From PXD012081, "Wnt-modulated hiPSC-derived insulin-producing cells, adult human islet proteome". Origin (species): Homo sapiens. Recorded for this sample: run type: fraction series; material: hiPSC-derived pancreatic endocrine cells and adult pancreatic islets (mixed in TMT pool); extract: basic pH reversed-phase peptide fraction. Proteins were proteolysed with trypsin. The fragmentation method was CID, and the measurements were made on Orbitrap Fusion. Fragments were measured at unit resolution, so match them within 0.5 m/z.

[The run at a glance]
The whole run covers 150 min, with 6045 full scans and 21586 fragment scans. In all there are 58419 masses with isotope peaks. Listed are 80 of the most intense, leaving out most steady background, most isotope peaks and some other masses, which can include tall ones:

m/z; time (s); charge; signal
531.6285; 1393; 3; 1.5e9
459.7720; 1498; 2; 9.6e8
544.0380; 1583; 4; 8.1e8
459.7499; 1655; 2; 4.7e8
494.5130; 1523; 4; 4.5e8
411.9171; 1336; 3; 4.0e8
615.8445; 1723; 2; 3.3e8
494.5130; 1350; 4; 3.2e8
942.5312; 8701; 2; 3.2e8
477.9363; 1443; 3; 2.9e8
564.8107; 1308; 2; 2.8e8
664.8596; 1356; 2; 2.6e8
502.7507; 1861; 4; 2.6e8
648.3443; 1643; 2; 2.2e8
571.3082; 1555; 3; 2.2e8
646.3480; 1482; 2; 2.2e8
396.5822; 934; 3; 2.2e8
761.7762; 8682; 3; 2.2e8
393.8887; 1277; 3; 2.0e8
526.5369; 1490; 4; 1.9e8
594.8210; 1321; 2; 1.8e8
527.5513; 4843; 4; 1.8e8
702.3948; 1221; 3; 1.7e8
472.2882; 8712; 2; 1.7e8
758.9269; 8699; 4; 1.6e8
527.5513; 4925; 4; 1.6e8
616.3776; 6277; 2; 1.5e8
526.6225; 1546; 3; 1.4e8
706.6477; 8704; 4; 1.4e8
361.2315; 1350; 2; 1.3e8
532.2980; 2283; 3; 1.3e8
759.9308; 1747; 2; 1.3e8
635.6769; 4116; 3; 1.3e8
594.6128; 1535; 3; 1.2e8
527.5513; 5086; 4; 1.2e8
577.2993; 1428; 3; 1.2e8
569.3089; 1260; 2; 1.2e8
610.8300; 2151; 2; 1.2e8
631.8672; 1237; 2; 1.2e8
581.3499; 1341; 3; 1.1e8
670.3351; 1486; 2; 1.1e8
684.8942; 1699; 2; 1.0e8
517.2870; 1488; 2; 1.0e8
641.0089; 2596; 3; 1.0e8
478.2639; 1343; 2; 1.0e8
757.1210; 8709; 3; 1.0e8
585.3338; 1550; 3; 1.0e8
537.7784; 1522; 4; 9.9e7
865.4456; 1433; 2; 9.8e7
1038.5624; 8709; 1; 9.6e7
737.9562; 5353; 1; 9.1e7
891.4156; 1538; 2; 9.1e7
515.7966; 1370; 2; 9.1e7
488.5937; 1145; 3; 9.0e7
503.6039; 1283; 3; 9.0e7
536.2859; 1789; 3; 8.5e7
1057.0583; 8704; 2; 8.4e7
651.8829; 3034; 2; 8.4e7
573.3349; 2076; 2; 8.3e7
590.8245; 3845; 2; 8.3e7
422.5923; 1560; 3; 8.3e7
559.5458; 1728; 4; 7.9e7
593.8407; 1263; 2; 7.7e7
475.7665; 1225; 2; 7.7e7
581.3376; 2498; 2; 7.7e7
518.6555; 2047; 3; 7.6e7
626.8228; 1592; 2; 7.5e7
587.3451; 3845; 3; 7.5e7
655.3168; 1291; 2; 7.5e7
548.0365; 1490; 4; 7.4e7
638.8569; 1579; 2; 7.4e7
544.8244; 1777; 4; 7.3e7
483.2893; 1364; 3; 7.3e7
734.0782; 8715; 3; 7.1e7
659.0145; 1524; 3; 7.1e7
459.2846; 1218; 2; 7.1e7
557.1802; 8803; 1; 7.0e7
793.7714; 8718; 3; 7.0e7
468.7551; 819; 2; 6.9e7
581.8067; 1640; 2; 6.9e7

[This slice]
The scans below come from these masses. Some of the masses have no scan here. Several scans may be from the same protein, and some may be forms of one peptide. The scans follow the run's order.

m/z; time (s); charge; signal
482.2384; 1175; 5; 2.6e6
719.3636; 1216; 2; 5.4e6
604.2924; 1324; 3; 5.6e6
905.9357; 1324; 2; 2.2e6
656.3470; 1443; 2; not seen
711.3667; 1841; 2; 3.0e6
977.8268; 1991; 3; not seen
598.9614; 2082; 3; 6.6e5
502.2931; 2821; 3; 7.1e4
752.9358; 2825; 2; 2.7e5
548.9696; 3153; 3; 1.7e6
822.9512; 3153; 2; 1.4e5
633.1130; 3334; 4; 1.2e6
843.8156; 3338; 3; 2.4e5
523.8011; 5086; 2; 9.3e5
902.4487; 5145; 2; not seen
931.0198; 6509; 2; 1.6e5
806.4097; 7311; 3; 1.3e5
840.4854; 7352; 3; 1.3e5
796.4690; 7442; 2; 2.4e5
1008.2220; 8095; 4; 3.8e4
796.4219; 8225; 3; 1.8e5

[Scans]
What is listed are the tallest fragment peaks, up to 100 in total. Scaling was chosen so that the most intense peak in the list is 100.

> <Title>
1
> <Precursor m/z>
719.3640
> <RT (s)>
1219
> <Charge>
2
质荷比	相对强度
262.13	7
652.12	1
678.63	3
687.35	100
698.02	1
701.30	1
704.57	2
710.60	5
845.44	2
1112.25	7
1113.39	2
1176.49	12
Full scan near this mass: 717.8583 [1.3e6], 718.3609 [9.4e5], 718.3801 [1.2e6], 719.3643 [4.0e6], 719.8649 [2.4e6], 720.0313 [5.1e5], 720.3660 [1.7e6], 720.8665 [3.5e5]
Putative peptide: [TMT6plex]-NQM[Oxidation]LISEDSR
Reliability: tentative
Interpreted peaks:
- 1176.49: b8
- 262.13: y2
- 710.60: precursor-H2O 2+
- 704.57: a4
- 845.44: b5

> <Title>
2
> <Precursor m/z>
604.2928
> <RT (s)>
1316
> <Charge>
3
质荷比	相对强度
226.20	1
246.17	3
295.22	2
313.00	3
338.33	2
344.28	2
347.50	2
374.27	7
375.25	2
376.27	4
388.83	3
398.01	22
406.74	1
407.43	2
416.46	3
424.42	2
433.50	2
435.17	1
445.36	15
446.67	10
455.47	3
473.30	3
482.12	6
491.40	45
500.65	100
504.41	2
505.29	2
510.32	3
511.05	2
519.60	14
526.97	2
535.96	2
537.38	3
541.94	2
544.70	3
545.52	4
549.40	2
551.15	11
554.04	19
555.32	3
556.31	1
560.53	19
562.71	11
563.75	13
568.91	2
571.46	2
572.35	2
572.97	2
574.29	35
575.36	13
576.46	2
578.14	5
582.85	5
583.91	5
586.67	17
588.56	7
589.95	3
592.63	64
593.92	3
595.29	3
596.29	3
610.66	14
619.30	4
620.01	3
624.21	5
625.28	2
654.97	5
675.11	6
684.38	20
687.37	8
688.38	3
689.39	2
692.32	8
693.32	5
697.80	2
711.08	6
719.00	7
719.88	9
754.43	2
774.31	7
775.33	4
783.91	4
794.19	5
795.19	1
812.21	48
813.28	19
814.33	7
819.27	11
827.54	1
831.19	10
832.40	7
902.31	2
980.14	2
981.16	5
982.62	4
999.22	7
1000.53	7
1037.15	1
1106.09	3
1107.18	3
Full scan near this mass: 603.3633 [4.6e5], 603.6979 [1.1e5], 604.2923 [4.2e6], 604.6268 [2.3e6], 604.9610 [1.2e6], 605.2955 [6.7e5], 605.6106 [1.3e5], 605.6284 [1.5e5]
Putative peptide: [TMT6plex]-C[Carbamidomethyl]M[Oxidation]SSTPAGSIEAQAR
Reliability: confident
Interpreted peaks:
- 500.65: y10 2+
- 812.21: b5
- 574.29: y5
- 813.28: b5 iso1
- 554.04: b9-H2O 2+
- 445.36: y4
- 519.60: b8 2+
- 575.36: y5 iso1
- 819.27: b14 2+
- 562.71: b9 2+
- 551.15: y11 2+
- 831.19: y8
- 687.37: y6
- 374.27: y3
- 624.21: b3
- 596.29: a3
- 246.17: y2
- 688.38: y6 iso1
- 375.25: y3 iso1
- 625.28: b3 iso1

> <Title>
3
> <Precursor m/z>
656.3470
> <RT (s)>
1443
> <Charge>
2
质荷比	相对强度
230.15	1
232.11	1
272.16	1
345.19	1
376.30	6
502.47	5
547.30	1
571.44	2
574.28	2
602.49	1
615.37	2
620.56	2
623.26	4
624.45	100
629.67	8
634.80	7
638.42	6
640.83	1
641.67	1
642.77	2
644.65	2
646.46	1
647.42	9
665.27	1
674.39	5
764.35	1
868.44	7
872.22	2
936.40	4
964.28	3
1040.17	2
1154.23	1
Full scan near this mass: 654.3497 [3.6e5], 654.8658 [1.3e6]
Putative peptide: [TMT6plex]-DLTDM[Oxidation]DK[TMT6plex]
Reliability: fairly confident
Interpreted peaks:
- 647.42: precursor-H2O 2+
- 376.30: y1
- 638.42: y3
- 674.39: b4
- 936.40: b6

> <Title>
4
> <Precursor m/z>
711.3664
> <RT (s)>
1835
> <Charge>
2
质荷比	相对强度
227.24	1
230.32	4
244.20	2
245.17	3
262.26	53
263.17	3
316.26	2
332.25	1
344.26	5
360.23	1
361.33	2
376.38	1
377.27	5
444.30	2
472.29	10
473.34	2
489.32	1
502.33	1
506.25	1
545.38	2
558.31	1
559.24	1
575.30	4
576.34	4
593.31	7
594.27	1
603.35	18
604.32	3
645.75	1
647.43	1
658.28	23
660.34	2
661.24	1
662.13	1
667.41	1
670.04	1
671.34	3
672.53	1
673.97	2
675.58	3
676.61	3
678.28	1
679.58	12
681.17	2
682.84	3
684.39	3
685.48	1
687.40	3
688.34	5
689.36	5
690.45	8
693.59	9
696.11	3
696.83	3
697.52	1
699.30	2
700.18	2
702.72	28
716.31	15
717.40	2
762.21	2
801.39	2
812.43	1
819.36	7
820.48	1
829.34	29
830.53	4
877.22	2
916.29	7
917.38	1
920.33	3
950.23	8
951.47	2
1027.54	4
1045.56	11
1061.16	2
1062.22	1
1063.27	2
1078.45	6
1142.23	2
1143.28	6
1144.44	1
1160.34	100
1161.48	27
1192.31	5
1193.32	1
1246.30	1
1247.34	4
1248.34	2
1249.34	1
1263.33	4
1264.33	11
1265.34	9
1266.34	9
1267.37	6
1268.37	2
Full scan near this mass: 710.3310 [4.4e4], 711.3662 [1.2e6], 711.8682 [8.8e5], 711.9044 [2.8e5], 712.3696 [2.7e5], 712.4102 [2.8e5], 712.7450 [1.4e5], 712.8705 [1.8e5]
Putative peptide: [TMT6plex]-NQMLISEDSR
Reliability: confident
Interpreted peaks:
- 1160.34: b8
- 262.26: y2
- 829.34: b5
- 1161.48: b8 iso1
- 603.35: b3
- 716.31: b4
- 1045.56: b7
- 472.29: b2
- 950.23: y8
- 819.36: y7
- 593.31: y5
- 916.29: b6
- 1078.45: y9
- 344.26: b1
- 377.27: y3
- 1027.54: b7-H2O
- 830.53: b5 iso1
- 245.17: y2-NH3
- 604.32: b3 iso1
- 717.40: b4 iso1
- 244.20: y2-H2O
- 473.34: b2 iso1
- 699.30: b4-NH3
- 444.30: a2
- 917.38: b6 iso1
- 594.27: y5 iso1
- 820.48: y7 iso1

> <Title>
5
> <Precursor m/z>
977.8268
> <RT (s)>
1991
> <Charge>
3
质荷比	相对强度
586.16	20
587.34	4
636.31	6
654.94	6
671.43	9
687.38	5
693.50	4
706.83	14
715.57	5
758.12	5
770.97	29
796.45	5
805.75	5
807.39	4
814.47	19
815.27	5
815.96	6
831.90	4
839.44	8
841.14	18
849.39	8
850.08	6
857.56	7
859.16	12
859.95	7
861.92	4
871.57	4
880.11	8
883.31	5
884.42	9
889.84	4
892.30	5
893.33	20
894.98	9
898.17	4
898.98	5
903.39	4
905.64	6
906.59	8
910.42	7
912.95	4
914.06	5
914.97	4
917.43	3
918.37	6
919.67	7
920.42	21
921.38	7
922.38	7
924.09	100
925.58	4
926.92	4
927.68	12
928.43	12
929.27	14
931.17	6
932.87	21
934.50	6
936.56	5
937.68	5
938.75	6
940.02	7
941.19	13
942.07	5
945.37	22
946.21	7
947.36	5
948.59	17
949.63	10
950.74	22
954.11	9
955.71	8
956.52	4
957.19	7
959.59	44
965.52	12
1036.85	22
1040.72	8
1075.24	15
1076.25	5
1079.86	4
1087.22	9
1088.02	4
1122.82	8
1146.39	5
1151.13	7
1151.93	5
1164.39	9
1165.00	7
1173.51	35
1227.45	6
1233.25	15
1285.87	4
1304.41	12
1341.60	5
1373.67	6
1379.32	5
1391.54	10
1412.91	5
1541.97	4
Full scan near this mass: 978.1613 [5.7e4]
Putative peptide: [TMT6plex]-LRAPEQSSTAAAQSASATDTATPGAADR
Reliability: confident
Interpreted peaks:
- 924.09: b6
- 1173.51: b22 2+
- 770.97: b13 2+
- 1036.85: b19 2+
- 586.16: y6
- 893.33: b16 2+
- 814.47: b14 2+
- 1233.25: y13
- 1075.24: y11
- 706.83: b12 2+
- 929.27: b17 2+
- 1304.41: y14
- 859.16: y9
- 1391.54: y15
- 884.42: b16-H2O 2+
- 1164.39: b22-H2O 2+
- 1087.22: b20 2+
- 671.43: b11 2+
- 1122.82: b21 2+
- 1341.60: b11
- 1146.39: y12
- 758.12: y8
- 1076.25: y11 iso1
- 587.34: y6 iso1

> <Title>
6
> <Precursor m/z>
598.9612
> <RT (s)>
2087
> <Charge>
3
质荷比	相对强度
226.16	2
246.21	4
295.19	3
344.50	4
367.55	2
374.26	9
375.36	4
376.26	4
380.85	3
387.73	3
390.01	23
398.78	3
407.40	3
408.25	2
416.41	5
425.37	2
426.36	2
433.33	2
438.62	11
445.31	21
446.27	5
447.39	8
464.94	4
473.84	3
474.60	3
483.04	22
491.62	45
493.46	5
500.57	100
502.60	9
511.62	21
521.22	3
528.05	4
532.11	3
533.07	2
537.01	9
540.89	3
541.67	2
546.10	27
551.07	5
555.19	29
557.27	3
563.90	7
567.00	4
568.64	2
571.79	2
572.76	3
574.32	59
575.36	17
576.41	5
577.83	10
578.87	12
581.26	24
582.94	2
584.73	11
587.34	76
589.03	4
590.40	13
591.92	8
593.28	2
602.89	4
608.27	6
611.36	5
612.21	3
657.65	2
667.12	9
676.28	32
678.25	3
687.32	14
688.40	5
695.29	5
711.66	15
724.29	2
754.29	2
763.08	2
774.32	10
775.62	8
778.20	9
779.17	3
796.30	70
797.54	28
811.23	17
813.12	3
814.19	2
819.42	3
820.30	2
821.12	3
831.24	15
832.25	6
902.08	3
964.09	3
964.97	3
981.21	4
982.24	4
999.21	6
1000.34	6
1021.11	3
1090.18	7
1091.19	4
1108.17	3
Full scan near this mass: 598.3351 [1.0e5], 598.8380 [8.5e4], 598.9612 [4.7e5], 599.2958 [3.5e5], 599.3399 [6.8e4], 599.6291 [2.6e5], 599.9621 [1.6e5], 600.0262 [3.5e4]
Relative to scan 2, this peptide measures about 15.99 Da lighter. Shared peaks include that scan's y2, y3, y4, y5, y6, y8 and y10 2+. Shifted by that mass, divided by the ion's charge: scan 2's b3 to 608.27, b5 to 796.30, b8 2+ to 511.62, b9 2+ to 555.19, b14 2+ to 811.23.
Putative peptide: [TMT6plex]-C[Carbamidomethyl]MSSTPAGSIEAQAR
Reliability: confident
Interpreted peaks:
- 500.57: y10 2+
- 796.30: b5
- 574.32: y5
- 676.28: b11 2+
- 555.19: b9 2+
- 390.01: b1
- 483.04: b7 2+
- 511.62: b8 2+
- 445.31: y4
- 811.23: b14 2+
- 575.36: y5 iso1
- 711.66: b12 2+
- 831.24: y8
- 687.32: y6
- 774.32: y7
- 778.20: b5-H2O
- 374.26: y3
- 775.62: b13 2+
- 447.39: b6 2+
- 832.25: y8 iso1
- 608.27: b3
- 446.27: y4 iso1
- 695.29: b4
- 688.40: y6 iso1
- 246.21: y2
- 387.73: y7 2+
- 521.22: b2
- 779.17: b5-H2O iso1

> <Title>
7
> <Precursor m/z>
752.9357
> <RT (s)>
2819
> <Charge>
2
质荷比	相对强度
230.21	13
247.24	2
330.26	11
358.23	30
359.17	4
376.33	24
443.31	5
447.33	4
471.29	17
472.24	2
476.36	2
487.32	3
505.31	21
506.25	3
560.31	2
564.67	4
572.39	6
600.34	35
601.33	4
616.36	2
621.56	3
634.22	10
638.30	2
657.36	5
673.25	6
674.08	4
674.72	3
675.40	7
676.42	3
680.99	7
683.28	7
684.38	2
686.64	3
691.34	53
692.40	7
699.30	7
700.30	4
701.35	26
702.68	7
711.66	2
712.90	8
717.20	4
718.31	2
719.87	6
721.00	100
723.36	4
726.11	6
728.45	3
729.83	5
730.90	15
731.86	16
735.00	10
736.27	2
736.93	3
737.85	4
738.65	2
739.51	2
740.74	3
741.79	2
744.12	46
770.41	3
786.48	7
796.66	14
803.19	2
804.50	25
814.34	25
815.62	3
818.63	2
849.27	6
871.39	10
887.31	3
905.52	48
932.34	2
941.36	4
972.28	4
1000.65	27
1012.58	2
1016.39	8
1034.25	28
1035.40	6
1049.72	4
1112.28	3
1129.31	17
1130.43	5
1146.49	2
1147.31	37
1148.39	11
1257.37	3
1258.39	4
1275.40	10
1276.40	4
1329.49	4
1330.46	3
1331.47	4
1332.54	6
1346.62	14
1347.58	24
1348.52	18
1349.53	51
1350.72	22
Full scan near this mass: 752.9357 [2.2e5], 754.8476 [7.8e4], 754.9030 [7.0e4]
Putative peptide: [TMT6plex]-QEITEGELK[TMT6plex]
Reliability: confident
Interpreted peaks:
- 905.52: y6
- 744.12: precursor-H2O 2+
- 600.34: b3
- 358.23: b1
- 1000.65: y7-H2O
- 701.35: b4
- 804.50: y5
- 376.33: y1
- 471.29: y2-H2O
- 330.26: a1
- 675.40: y4
- 786.48: y5-H2O
- 572.39: a3
- 657.36: y4-H2O
- 676.42: y4 iso1
- 487.32: b2

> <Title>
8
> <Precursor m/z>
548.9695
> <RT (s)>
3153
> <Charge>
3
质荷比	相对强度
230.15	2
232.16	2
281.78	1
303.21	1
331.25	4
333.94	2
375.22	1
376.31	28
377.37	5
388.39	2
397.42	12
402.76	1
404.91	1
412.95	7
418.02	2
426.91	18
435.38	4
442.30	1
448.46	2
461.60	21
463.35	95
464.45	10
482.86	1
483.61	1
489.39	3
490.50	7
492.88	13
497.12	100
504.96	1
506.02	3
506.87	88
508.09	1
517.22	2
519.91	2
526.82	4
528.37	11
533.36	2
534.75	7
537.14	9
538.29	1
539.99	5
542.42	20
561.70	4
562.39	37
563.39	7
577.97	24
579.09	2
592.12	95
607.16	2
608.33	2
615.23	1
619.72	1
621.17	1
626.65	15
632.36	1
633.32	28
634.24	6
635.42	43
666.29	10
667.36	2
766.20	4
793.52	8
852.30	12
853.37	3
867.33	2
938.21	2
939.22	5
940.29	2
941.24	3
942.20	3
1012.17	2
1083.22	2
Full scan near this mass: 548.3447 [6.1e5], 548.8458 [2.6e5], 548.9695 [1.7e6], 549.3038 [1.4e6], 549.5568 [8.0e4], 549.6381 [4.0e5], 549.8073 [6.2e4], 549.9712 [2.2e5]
Putative peptide: [TMT6plex]-HGELWC[Carbamidomethyl]AVSK[TMT6plex]
Reliability: confident
Interpreted peaks:
- 592.12: b8 2+
- 463.35: y2
- 506.87: b6 2+
- 635.42: b9 2+
- 562.39: y3
- 376.31: y1
- 633.32: y4
- 542.42: b7 2+
- 426.91: b5 2+
- 626.65: b9-H2O 2+
- 852.30: b5
- 397.42: y5 2+
- 666.29: b4
- 464.45: y2 iso1
- 793.52: y5
- 563.39: y3 iso1
- 490.50: y6 2+
- 634.24: y4 iso1
- 377.37: y1 iso1
- 853.37: b5 iso1
- 533.36: b7-H2O 2+
- 667.36: b4 iso1

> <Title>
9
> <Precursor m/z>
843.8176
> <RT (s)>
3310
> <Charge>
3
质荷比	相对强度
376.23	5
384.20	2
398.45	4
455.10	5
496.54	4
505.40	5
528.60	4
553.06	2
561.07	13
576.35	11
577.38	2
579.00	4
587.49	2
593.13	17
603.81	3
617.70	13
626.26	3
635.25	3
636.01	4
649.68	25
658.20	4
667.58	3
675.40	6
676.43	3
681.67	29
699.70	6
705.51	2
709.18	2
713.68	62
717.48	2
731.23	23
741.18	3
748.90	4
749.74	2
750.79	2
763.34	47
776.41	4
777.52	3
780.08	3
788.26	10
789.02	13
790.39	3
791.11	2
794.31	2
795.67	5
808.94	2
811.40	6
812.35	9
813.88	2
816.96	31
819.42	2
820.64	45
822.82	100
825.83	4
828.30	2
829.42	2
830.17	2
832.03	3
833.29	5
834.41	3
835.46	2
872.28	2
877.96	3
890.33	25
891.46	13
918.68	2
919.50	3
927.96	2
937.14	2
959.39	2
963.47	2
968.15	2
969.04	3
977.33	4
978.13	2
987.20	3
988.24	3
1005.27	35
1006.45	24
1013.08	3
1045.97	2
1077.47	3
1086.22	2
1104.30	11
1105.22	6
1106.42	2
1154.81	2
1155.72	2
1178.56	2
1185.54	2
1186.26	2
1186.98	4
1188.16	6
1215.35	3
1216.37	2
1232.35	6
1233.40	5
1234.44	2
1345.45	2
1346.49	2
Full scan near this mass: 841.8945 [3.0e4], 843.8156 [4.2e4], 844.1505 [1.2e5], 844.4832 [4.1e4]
Putative peptide: [TMT6plex]-K[TMT6plex]AHLM[Oxidation]EIQVN[Deamidated]GGTVAEK[TMT6plex]
Reliability: confident
Interpreted peaks:
- 713.68: b8 2+
- 763.34: b9 2+
- 820.64: b10 2+
- 1005.27: y8
- 890.33: y7
- 649.68: b7 2+
- 1006.45: y8 iso1
- 593.13: b6 2+
- 891.46: y7 iso1
- 1104.30: y9
- 576.35: y3
- 1105.22: y9 iso1
- 1232.35: y10
- 833.29: y6
- 1233.40: y10 iso1
- 977.33: b14 2+
- 1077.47: b16 2+
- 1013.08: b15 2+
- 834.41: y6 iso1
- 577.38: y3 iso1

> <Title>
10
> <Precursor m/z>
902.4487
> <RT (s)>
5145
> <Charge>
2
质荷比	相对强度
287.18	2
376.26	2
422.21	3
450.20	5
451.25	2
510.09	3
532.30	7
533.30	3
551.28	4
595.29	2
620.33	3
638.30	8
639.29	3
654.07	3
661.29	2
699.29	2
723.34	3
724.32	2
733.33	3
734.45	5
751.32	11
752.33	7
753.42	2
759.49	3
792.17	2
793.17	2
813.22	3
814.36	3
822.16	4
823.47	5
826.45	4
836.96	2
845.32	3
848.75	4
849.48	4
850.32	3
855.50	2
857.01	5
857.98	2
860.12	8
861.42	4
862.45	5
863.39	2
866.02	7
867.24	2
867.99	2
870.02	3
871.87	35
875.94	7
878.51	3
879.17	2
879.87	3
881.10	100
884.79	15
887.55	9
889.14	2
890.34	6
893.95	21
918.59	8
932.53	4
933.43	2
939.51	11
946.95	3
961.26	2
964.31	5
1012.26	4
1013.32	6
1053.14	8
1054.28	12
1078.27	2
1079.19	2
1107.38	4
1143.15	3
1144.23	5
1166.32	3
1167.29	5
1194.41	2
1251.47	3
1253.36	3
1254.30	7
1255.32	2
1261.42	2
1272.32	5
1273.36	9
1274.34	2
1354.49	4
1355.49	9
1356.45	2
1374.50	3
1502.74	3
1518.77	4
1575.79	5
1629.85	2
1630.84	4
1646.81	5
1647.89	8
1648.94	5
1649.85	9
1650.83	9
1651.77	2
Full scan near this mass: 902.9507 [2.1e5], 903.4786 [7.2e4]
Putative peptide: [TMT6plex]-GYTSIFNMETQQR
Reliability: confident
Interpreted peaks:
- 751.32: b5
- 1355.49: b10-H2O
- 1053.14: y8
- 638.30: b4
- 752.33: b5 iso1
- 532.30: y4
- 450.20: b2
- 551.28: b3
- 1354.49: y11
- 639.29: b4 iso1
- 723.34: a5
- 422.21: a2
- 733.33: b5-H2O
- 620.33: b4-H2O
- 792.17: y6
- 661.29: y5
- 451.25: b2 iso1
- 287.18: b1

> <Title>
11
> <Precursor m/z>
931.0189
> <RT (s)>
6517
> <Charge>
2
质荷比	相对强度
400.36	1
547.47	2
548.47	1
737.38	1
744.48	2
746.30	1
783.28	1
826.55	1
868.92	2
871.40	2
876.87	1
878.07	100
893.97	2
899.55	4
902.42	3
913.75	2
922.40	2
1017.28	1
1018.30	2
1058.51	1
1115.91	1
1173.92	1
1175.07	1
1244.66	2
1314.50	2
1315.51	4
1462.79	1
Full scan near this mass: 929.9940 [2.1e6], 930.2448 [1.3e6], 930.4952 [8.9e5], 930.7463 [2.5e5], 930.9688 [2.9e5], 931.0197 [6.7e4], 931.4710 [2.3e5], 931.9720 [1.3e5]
Putative peptide: [TMT6plex]-AVFPC[Carbamidomethyl]PSEPALSK[TMT6plex]
Reliability: fairly confident
Interpreted peaks: nothing assigned

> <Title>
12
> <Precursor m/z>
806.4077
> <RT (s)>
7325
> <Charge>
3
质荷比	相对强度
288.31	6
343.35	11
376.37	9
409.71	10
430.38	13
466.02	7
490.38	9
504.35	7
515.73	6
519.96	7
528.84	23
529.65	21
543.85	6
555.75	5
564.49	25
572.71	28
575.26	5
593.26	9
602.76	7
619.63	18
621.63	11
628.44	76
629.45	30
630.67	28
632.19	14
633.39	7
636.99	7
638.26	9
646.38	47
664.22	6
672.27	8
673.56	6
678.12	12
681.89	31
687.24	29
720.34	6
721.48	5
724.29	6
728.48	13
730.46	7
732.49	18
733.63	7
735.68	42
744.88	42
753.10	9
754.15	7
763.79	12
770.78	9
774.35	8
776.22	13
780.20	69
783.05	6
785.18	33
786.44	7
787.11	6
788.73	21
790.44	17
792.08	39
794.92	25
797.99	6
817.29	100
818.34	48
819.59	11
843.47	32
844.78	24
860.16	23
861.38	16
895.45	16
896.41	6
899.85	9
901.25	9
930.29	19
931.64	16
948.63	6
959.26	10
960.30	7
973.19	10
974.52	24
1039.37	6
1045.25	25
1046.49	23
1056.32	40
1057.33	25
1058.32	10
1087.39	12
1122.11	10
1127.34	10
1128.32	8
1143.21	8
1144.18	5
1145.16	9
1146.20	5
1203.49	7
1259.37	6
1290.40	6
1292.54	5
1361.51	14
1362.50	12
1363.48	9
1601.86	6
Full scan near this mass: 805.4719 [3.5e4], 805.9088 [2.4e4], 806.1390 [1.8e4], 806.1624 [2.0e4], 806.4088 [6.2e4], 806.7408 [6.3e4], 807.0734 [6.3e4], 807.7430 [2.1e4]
Putative peptide: [TMT6plex]-LSPTPSM[Oxidation]QDGLDLPSETDLR
Reliability: confident
Interpreted peaks:
- 817.29: y7
- 628.44: b4
- 818.34: y7 iso1
- 1056.32: b18-H2O 2+
- 792.08: b13-H2O 2+
- 629.45: b4 iso1
- 687.24: b11 2+
- 1045.25: y9
- 930.29: y8
- 895.45: y16 2+
- 430.38: b2
- 1087.39: b8
- 343.35: b1
- 1122.11: b19 2+
- 959.26: b7
- 960.30: b7 iso1
- 504.35: y4
- 1259.37: b10
- 720.34: y6
- 288.31: y2

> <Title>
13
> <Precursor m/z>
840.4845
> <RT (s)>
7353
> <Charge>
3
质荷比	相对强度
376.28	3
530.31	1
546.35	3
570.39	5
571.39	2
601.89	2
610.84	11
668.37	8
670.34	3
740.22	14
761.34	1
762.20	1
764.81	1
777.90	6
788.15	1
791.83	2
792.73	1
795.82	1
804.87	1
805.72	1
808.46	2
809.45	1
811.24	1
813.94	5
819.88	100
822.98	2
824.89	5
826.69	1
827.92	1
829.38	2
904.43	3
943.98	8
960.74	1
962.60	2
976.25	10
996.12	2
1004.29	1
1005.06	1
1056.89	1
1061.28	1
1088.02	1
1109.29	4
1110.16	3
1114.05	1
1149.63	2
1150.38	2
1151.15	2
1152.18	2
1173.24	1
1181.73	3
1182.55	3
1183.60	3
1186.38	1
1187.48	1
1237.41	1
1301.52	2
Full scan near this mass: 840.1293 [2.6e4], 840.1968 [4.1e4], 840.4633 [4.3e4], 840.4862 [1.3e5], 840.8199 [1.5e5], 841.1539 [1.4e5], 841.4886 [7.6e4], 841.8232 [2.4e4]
Putative peptide: [Acetyl]-M[Oxidation]LPLSIK[TMT6plex]DDEYK[TMT6plex]PPK[TMT6plex]
Reliability: fairly confident
Interpreted peaks:
- 740.22: y13 3+
- 610.84: y6 2+
- 668.37: y7 2+
- 570.39: y3
- 1109.29: y13 2+
- 376.28: y1
- 571.39: y3 iso1

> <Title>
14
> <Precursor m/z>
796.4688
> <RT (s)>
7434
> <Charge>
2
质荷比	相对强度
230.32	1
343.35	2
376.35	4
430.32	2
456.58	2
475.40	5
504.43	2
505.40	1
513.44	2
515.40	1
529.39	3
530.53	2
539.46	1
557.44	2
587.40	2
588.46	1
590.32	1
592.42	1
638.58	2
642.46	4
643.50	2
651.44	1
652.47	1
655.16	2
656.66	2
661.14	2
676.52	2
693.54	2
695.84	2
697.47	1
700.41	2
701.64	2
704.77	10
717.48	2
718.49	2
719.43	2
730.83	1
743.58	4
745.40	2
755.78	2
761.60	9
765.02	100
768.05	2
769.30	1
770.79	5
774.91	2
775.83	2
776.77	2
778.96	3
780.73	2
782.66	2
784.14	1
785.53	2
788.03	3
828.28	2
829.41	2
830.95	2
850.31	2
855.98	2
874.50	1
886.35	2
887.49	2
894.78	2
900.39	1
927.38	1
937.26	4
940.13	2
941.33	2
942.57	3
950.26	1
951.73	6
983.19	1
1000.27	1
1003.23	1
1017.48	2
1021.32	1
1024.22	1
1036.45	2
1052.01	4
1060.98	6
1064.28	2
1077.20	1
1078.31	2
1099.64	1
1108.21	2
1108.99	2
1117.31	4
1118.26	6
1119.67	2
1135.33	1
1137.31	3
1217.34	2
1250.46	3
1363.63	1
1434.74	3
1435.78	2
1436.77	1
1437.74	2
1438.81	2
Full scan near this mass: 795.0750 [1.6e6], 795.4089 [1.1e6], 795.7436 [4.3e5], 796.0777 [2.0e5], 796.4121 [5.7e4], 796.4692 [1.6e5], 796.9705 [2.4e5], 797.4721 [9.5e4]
Putative peptide: [TMT6plex]-AEVLWLM[Oxidation]GAK[TMT6plex]
Reliability: tentative
Interpreted peaks:
- 642.46: b4
- 376.35: y1
- 529.39: b3
- 504.43: y3
- 643.50: b4 iso1

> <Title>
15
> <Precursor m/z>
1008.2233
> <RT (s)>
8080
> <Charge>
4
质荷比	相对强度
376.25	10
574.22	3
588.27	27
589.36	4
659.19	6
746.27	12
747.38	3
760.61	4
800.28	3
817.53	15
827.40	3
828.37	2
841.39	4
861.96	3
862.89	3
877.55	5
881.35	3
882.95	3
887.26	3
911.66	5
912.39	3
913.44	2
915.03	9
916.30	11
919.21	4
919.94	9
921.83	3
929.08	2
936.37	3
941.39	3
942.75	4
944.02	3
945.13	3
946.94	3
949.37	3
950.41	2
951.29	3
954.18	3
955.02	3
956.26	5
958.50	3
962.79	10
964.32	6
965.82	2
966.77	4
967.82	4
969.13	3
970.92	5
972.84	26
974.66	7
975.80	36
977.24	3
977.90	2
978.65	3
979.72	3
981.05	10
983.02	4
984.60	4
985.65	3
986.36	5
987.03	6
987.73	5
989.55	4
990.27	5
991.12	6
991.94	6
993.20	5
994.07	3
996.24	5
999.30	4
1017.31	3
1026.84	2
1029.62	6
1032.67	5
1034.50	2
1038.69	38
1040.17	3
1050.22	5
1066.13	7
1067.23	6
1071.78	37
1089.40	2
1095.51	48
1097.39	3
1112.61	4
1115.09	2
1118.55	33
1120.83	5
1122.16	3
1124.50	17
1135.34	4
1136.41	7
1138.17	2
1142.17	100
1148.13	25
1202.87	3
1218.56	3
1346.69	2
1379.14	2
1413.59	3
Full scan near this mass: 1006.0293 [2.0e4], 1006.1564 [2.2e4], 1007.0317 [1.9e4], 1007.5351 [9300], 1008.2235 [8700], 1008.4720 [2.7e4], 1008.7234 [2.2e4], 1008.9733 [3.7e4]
Putative peptide: [TMT6plex]-DNDFSYRPNM[Oxidation]IC[Carbamidomethyl]NFLHENEDEEVVASAPDK[TMT6plex]
Reliability: confident
Interpreted peaks:
- 1095.51: b25 3+
- 1038.69: b23 3+
- 1071.78: b24 3+
- 588.27: y3
- 1148.13: b27 3+
- 1124.50: b26 3+
- 817.53: y6
- 746.27: y5
- 916.30: y7
- 962.79: b21 3+ or y23-H2O 3+
- 376.25: y1
- 919.94: b20 3+
- 589.36: y3 iso1
- 574.22: b3
- 747.38: y5 iso1

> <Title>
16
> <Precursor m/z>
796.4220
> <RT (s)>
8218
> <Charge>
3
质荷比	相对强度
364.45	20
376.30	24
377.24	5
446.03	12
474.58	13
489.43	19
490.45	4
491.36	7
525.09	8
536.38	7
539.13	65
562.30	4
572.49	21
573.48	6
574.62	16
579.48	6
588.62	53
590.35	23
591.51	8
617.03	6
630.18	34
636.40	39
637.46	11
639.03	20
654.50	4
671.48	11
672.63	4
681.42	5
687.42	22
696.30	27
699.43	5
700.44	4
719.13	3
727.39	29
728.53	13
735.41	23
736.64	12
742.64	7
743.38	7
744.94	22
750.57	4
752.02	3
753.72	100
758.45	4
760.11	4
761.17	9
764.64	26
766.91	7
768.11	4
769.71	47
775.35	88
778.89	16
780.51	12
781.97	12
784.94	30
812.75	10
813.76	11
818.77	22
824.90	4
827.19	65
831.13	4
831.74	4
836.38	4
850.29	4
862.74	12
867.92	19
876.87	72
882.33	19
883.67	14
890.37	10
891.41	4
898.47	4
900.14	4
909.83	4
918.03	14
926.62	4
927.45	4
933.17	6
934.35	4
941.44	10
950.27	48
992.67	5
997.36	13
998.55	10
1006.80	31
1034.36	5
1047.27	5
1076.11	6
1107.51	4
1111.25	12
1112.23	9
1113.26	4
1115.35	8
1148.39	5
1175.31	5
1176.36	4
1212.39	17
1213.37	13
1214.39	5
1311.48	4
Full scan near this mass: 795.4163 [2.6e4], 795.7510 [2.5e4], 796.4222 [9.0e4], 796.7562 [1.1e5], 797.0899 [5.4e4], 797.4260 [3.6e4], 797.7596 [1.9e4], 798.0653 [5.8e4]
Putative peptide: [TMT6plex]-GGFVHYGEVTNDFVM[Oxidation]LK[TMT6plex]
Reliability: confident
Interpreted peaks:
- 753.72: b12 2+
- 876.87: b14 2+
- 539.13: b8 2+
- 827.19: b13 2+
- 588.62: b9 2+
- 950.27: b15 2+
- 636.40: y3
- 1006.80: b16 2+
- 727.39: b5
- 376.30: y1
- 590.35: b4
- 735.41: y4
- 639.03: b10 2+
- 364.45: b5 2+
- 489.43: y2
- 728.53: b5 iso1
- 446.03: b6 2+
- 637.46: y3 iso1
- 890.37: b6
- 591.51: b4 iso1
- 491.36: b3
- 699.43: a5
- 377.24: y1 iso1
- 490.45: y2 iso1
- 831.13: y12 2+
- 891.41: b6 iso1

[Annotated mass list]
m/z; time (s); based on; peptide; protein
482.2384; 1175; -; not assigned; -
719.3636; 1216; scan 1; [TMT6plex]-NQM[Oxidation]LISEDSR (uncertain); PTK7, if the peptide is right
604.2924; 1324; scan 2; [TMT6plex]-C[Carbamidomethyl]M[Oxidation]SSTPAGSIEAQAR; PTK7
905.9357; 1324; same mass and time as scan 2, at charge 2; [TMT6plex]-C[Carbamidomethyl]M[Oxidation]SSTPAGSIEAQAR; PTK7
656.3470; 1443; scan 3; [TMT6plex]-DLTDM[Oxidation]DK[TMT6plex]; CDC27
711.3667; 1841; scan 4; [TMT6plex]-NQMLISEDSR; PTK7
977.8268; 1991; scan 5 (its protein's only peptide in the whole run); [TMT6plex]-LRAPEQSSTAAAQSASATDTATPGAADR; CAMKV (rests on one peptide)
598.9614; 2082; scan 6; [TMT6plex]-C[Carbamidomethyl]MSSTPAGSIEAQAR; PTK7
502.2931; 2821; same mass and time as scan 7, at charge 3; [TMT6plex]-QEITEGELK[TMT6plex]; RREB1
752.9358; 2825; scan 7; [TMT6plex]-QEITEGELK[TMT6plex]; RREB1
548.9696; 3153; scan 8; [TMT6plex]-HGELWC[Carbamidomethyl]AVSK[TMT6plex]; PRPF6
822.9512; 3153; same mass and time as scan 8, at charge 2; [TMT6plex]-HGELWC[Carbamidomethyl]AVSK[TMT6plex]; PRPF6
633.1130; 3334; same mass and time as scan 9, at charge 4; [TMT6plex]-K[TMT6plex]AHLM[Oxidation]EIQVN[Deamidated]GGTVAEK[TMT6plex]; RPL3
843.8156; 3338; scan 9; [TMT6plex]-K[TMT6plex]AHLM[Oxidation]EIQVN[Deamidated]GGTVAEK[TMT6plex]; RPL3
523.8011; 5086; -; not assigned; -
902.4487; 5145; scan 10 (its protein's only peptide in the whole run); [TMT6plex]-GYTSIFNMETQQR; STRN (rests on one peptide)
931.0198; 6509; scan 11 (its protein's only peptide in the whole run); [TMT6plex]-AVFPC[Carbamidomethyl]PSEPALSK[TMT6plex]; POLR3A (rests on one peptide)
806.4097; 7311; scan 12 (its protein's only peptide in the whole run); [TMT6plex]-LSPTPSM[Oxidation]QDGLDLPSETDLR; CCNL1 (rests on one peptide)
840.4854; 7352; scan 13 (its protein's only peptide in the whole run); [Acetyl]-M[Oxidation]LPLSIK[TMT6plex]DDEYK[TMT6plex]PPK[TMT6plex]; SLC30A7 (rests on one peptide)
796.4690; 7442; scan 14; [TMT6plex]-AEVLWLM[Oxidation]GAK[TMT6plex] (only a guess); PRPF6, if the peptide is right
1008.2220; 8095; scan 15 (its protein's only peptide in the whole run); [TMT6plex]-DNDFSYRPNM[Oxidation]IC[Carbamidomethyl]NFLHENEDEEVVASAPDK[TMT6plex]; GTF3C6 (rests on one peptide)
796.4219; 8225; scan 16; [TMT6plex]-GGFVHYGEVTNDFVM[Oxidation]LK[TMT6plex]; RPL3

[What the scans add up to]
- Scans 2, 4 and 6: 2 peptides of Inactive tyrosine-protein kinase 7 (PTK7, Q13308). These scans cover residues 448-457 and 481-495 of its 1070 residues. Scan 1 may belong here too.
- Scans 9 and 16: 2 peptides of Large ribosomal subunit protein uL3 (RPL3, P39023). These scans cover residues 177-193 and 318-334 of its 403 residues.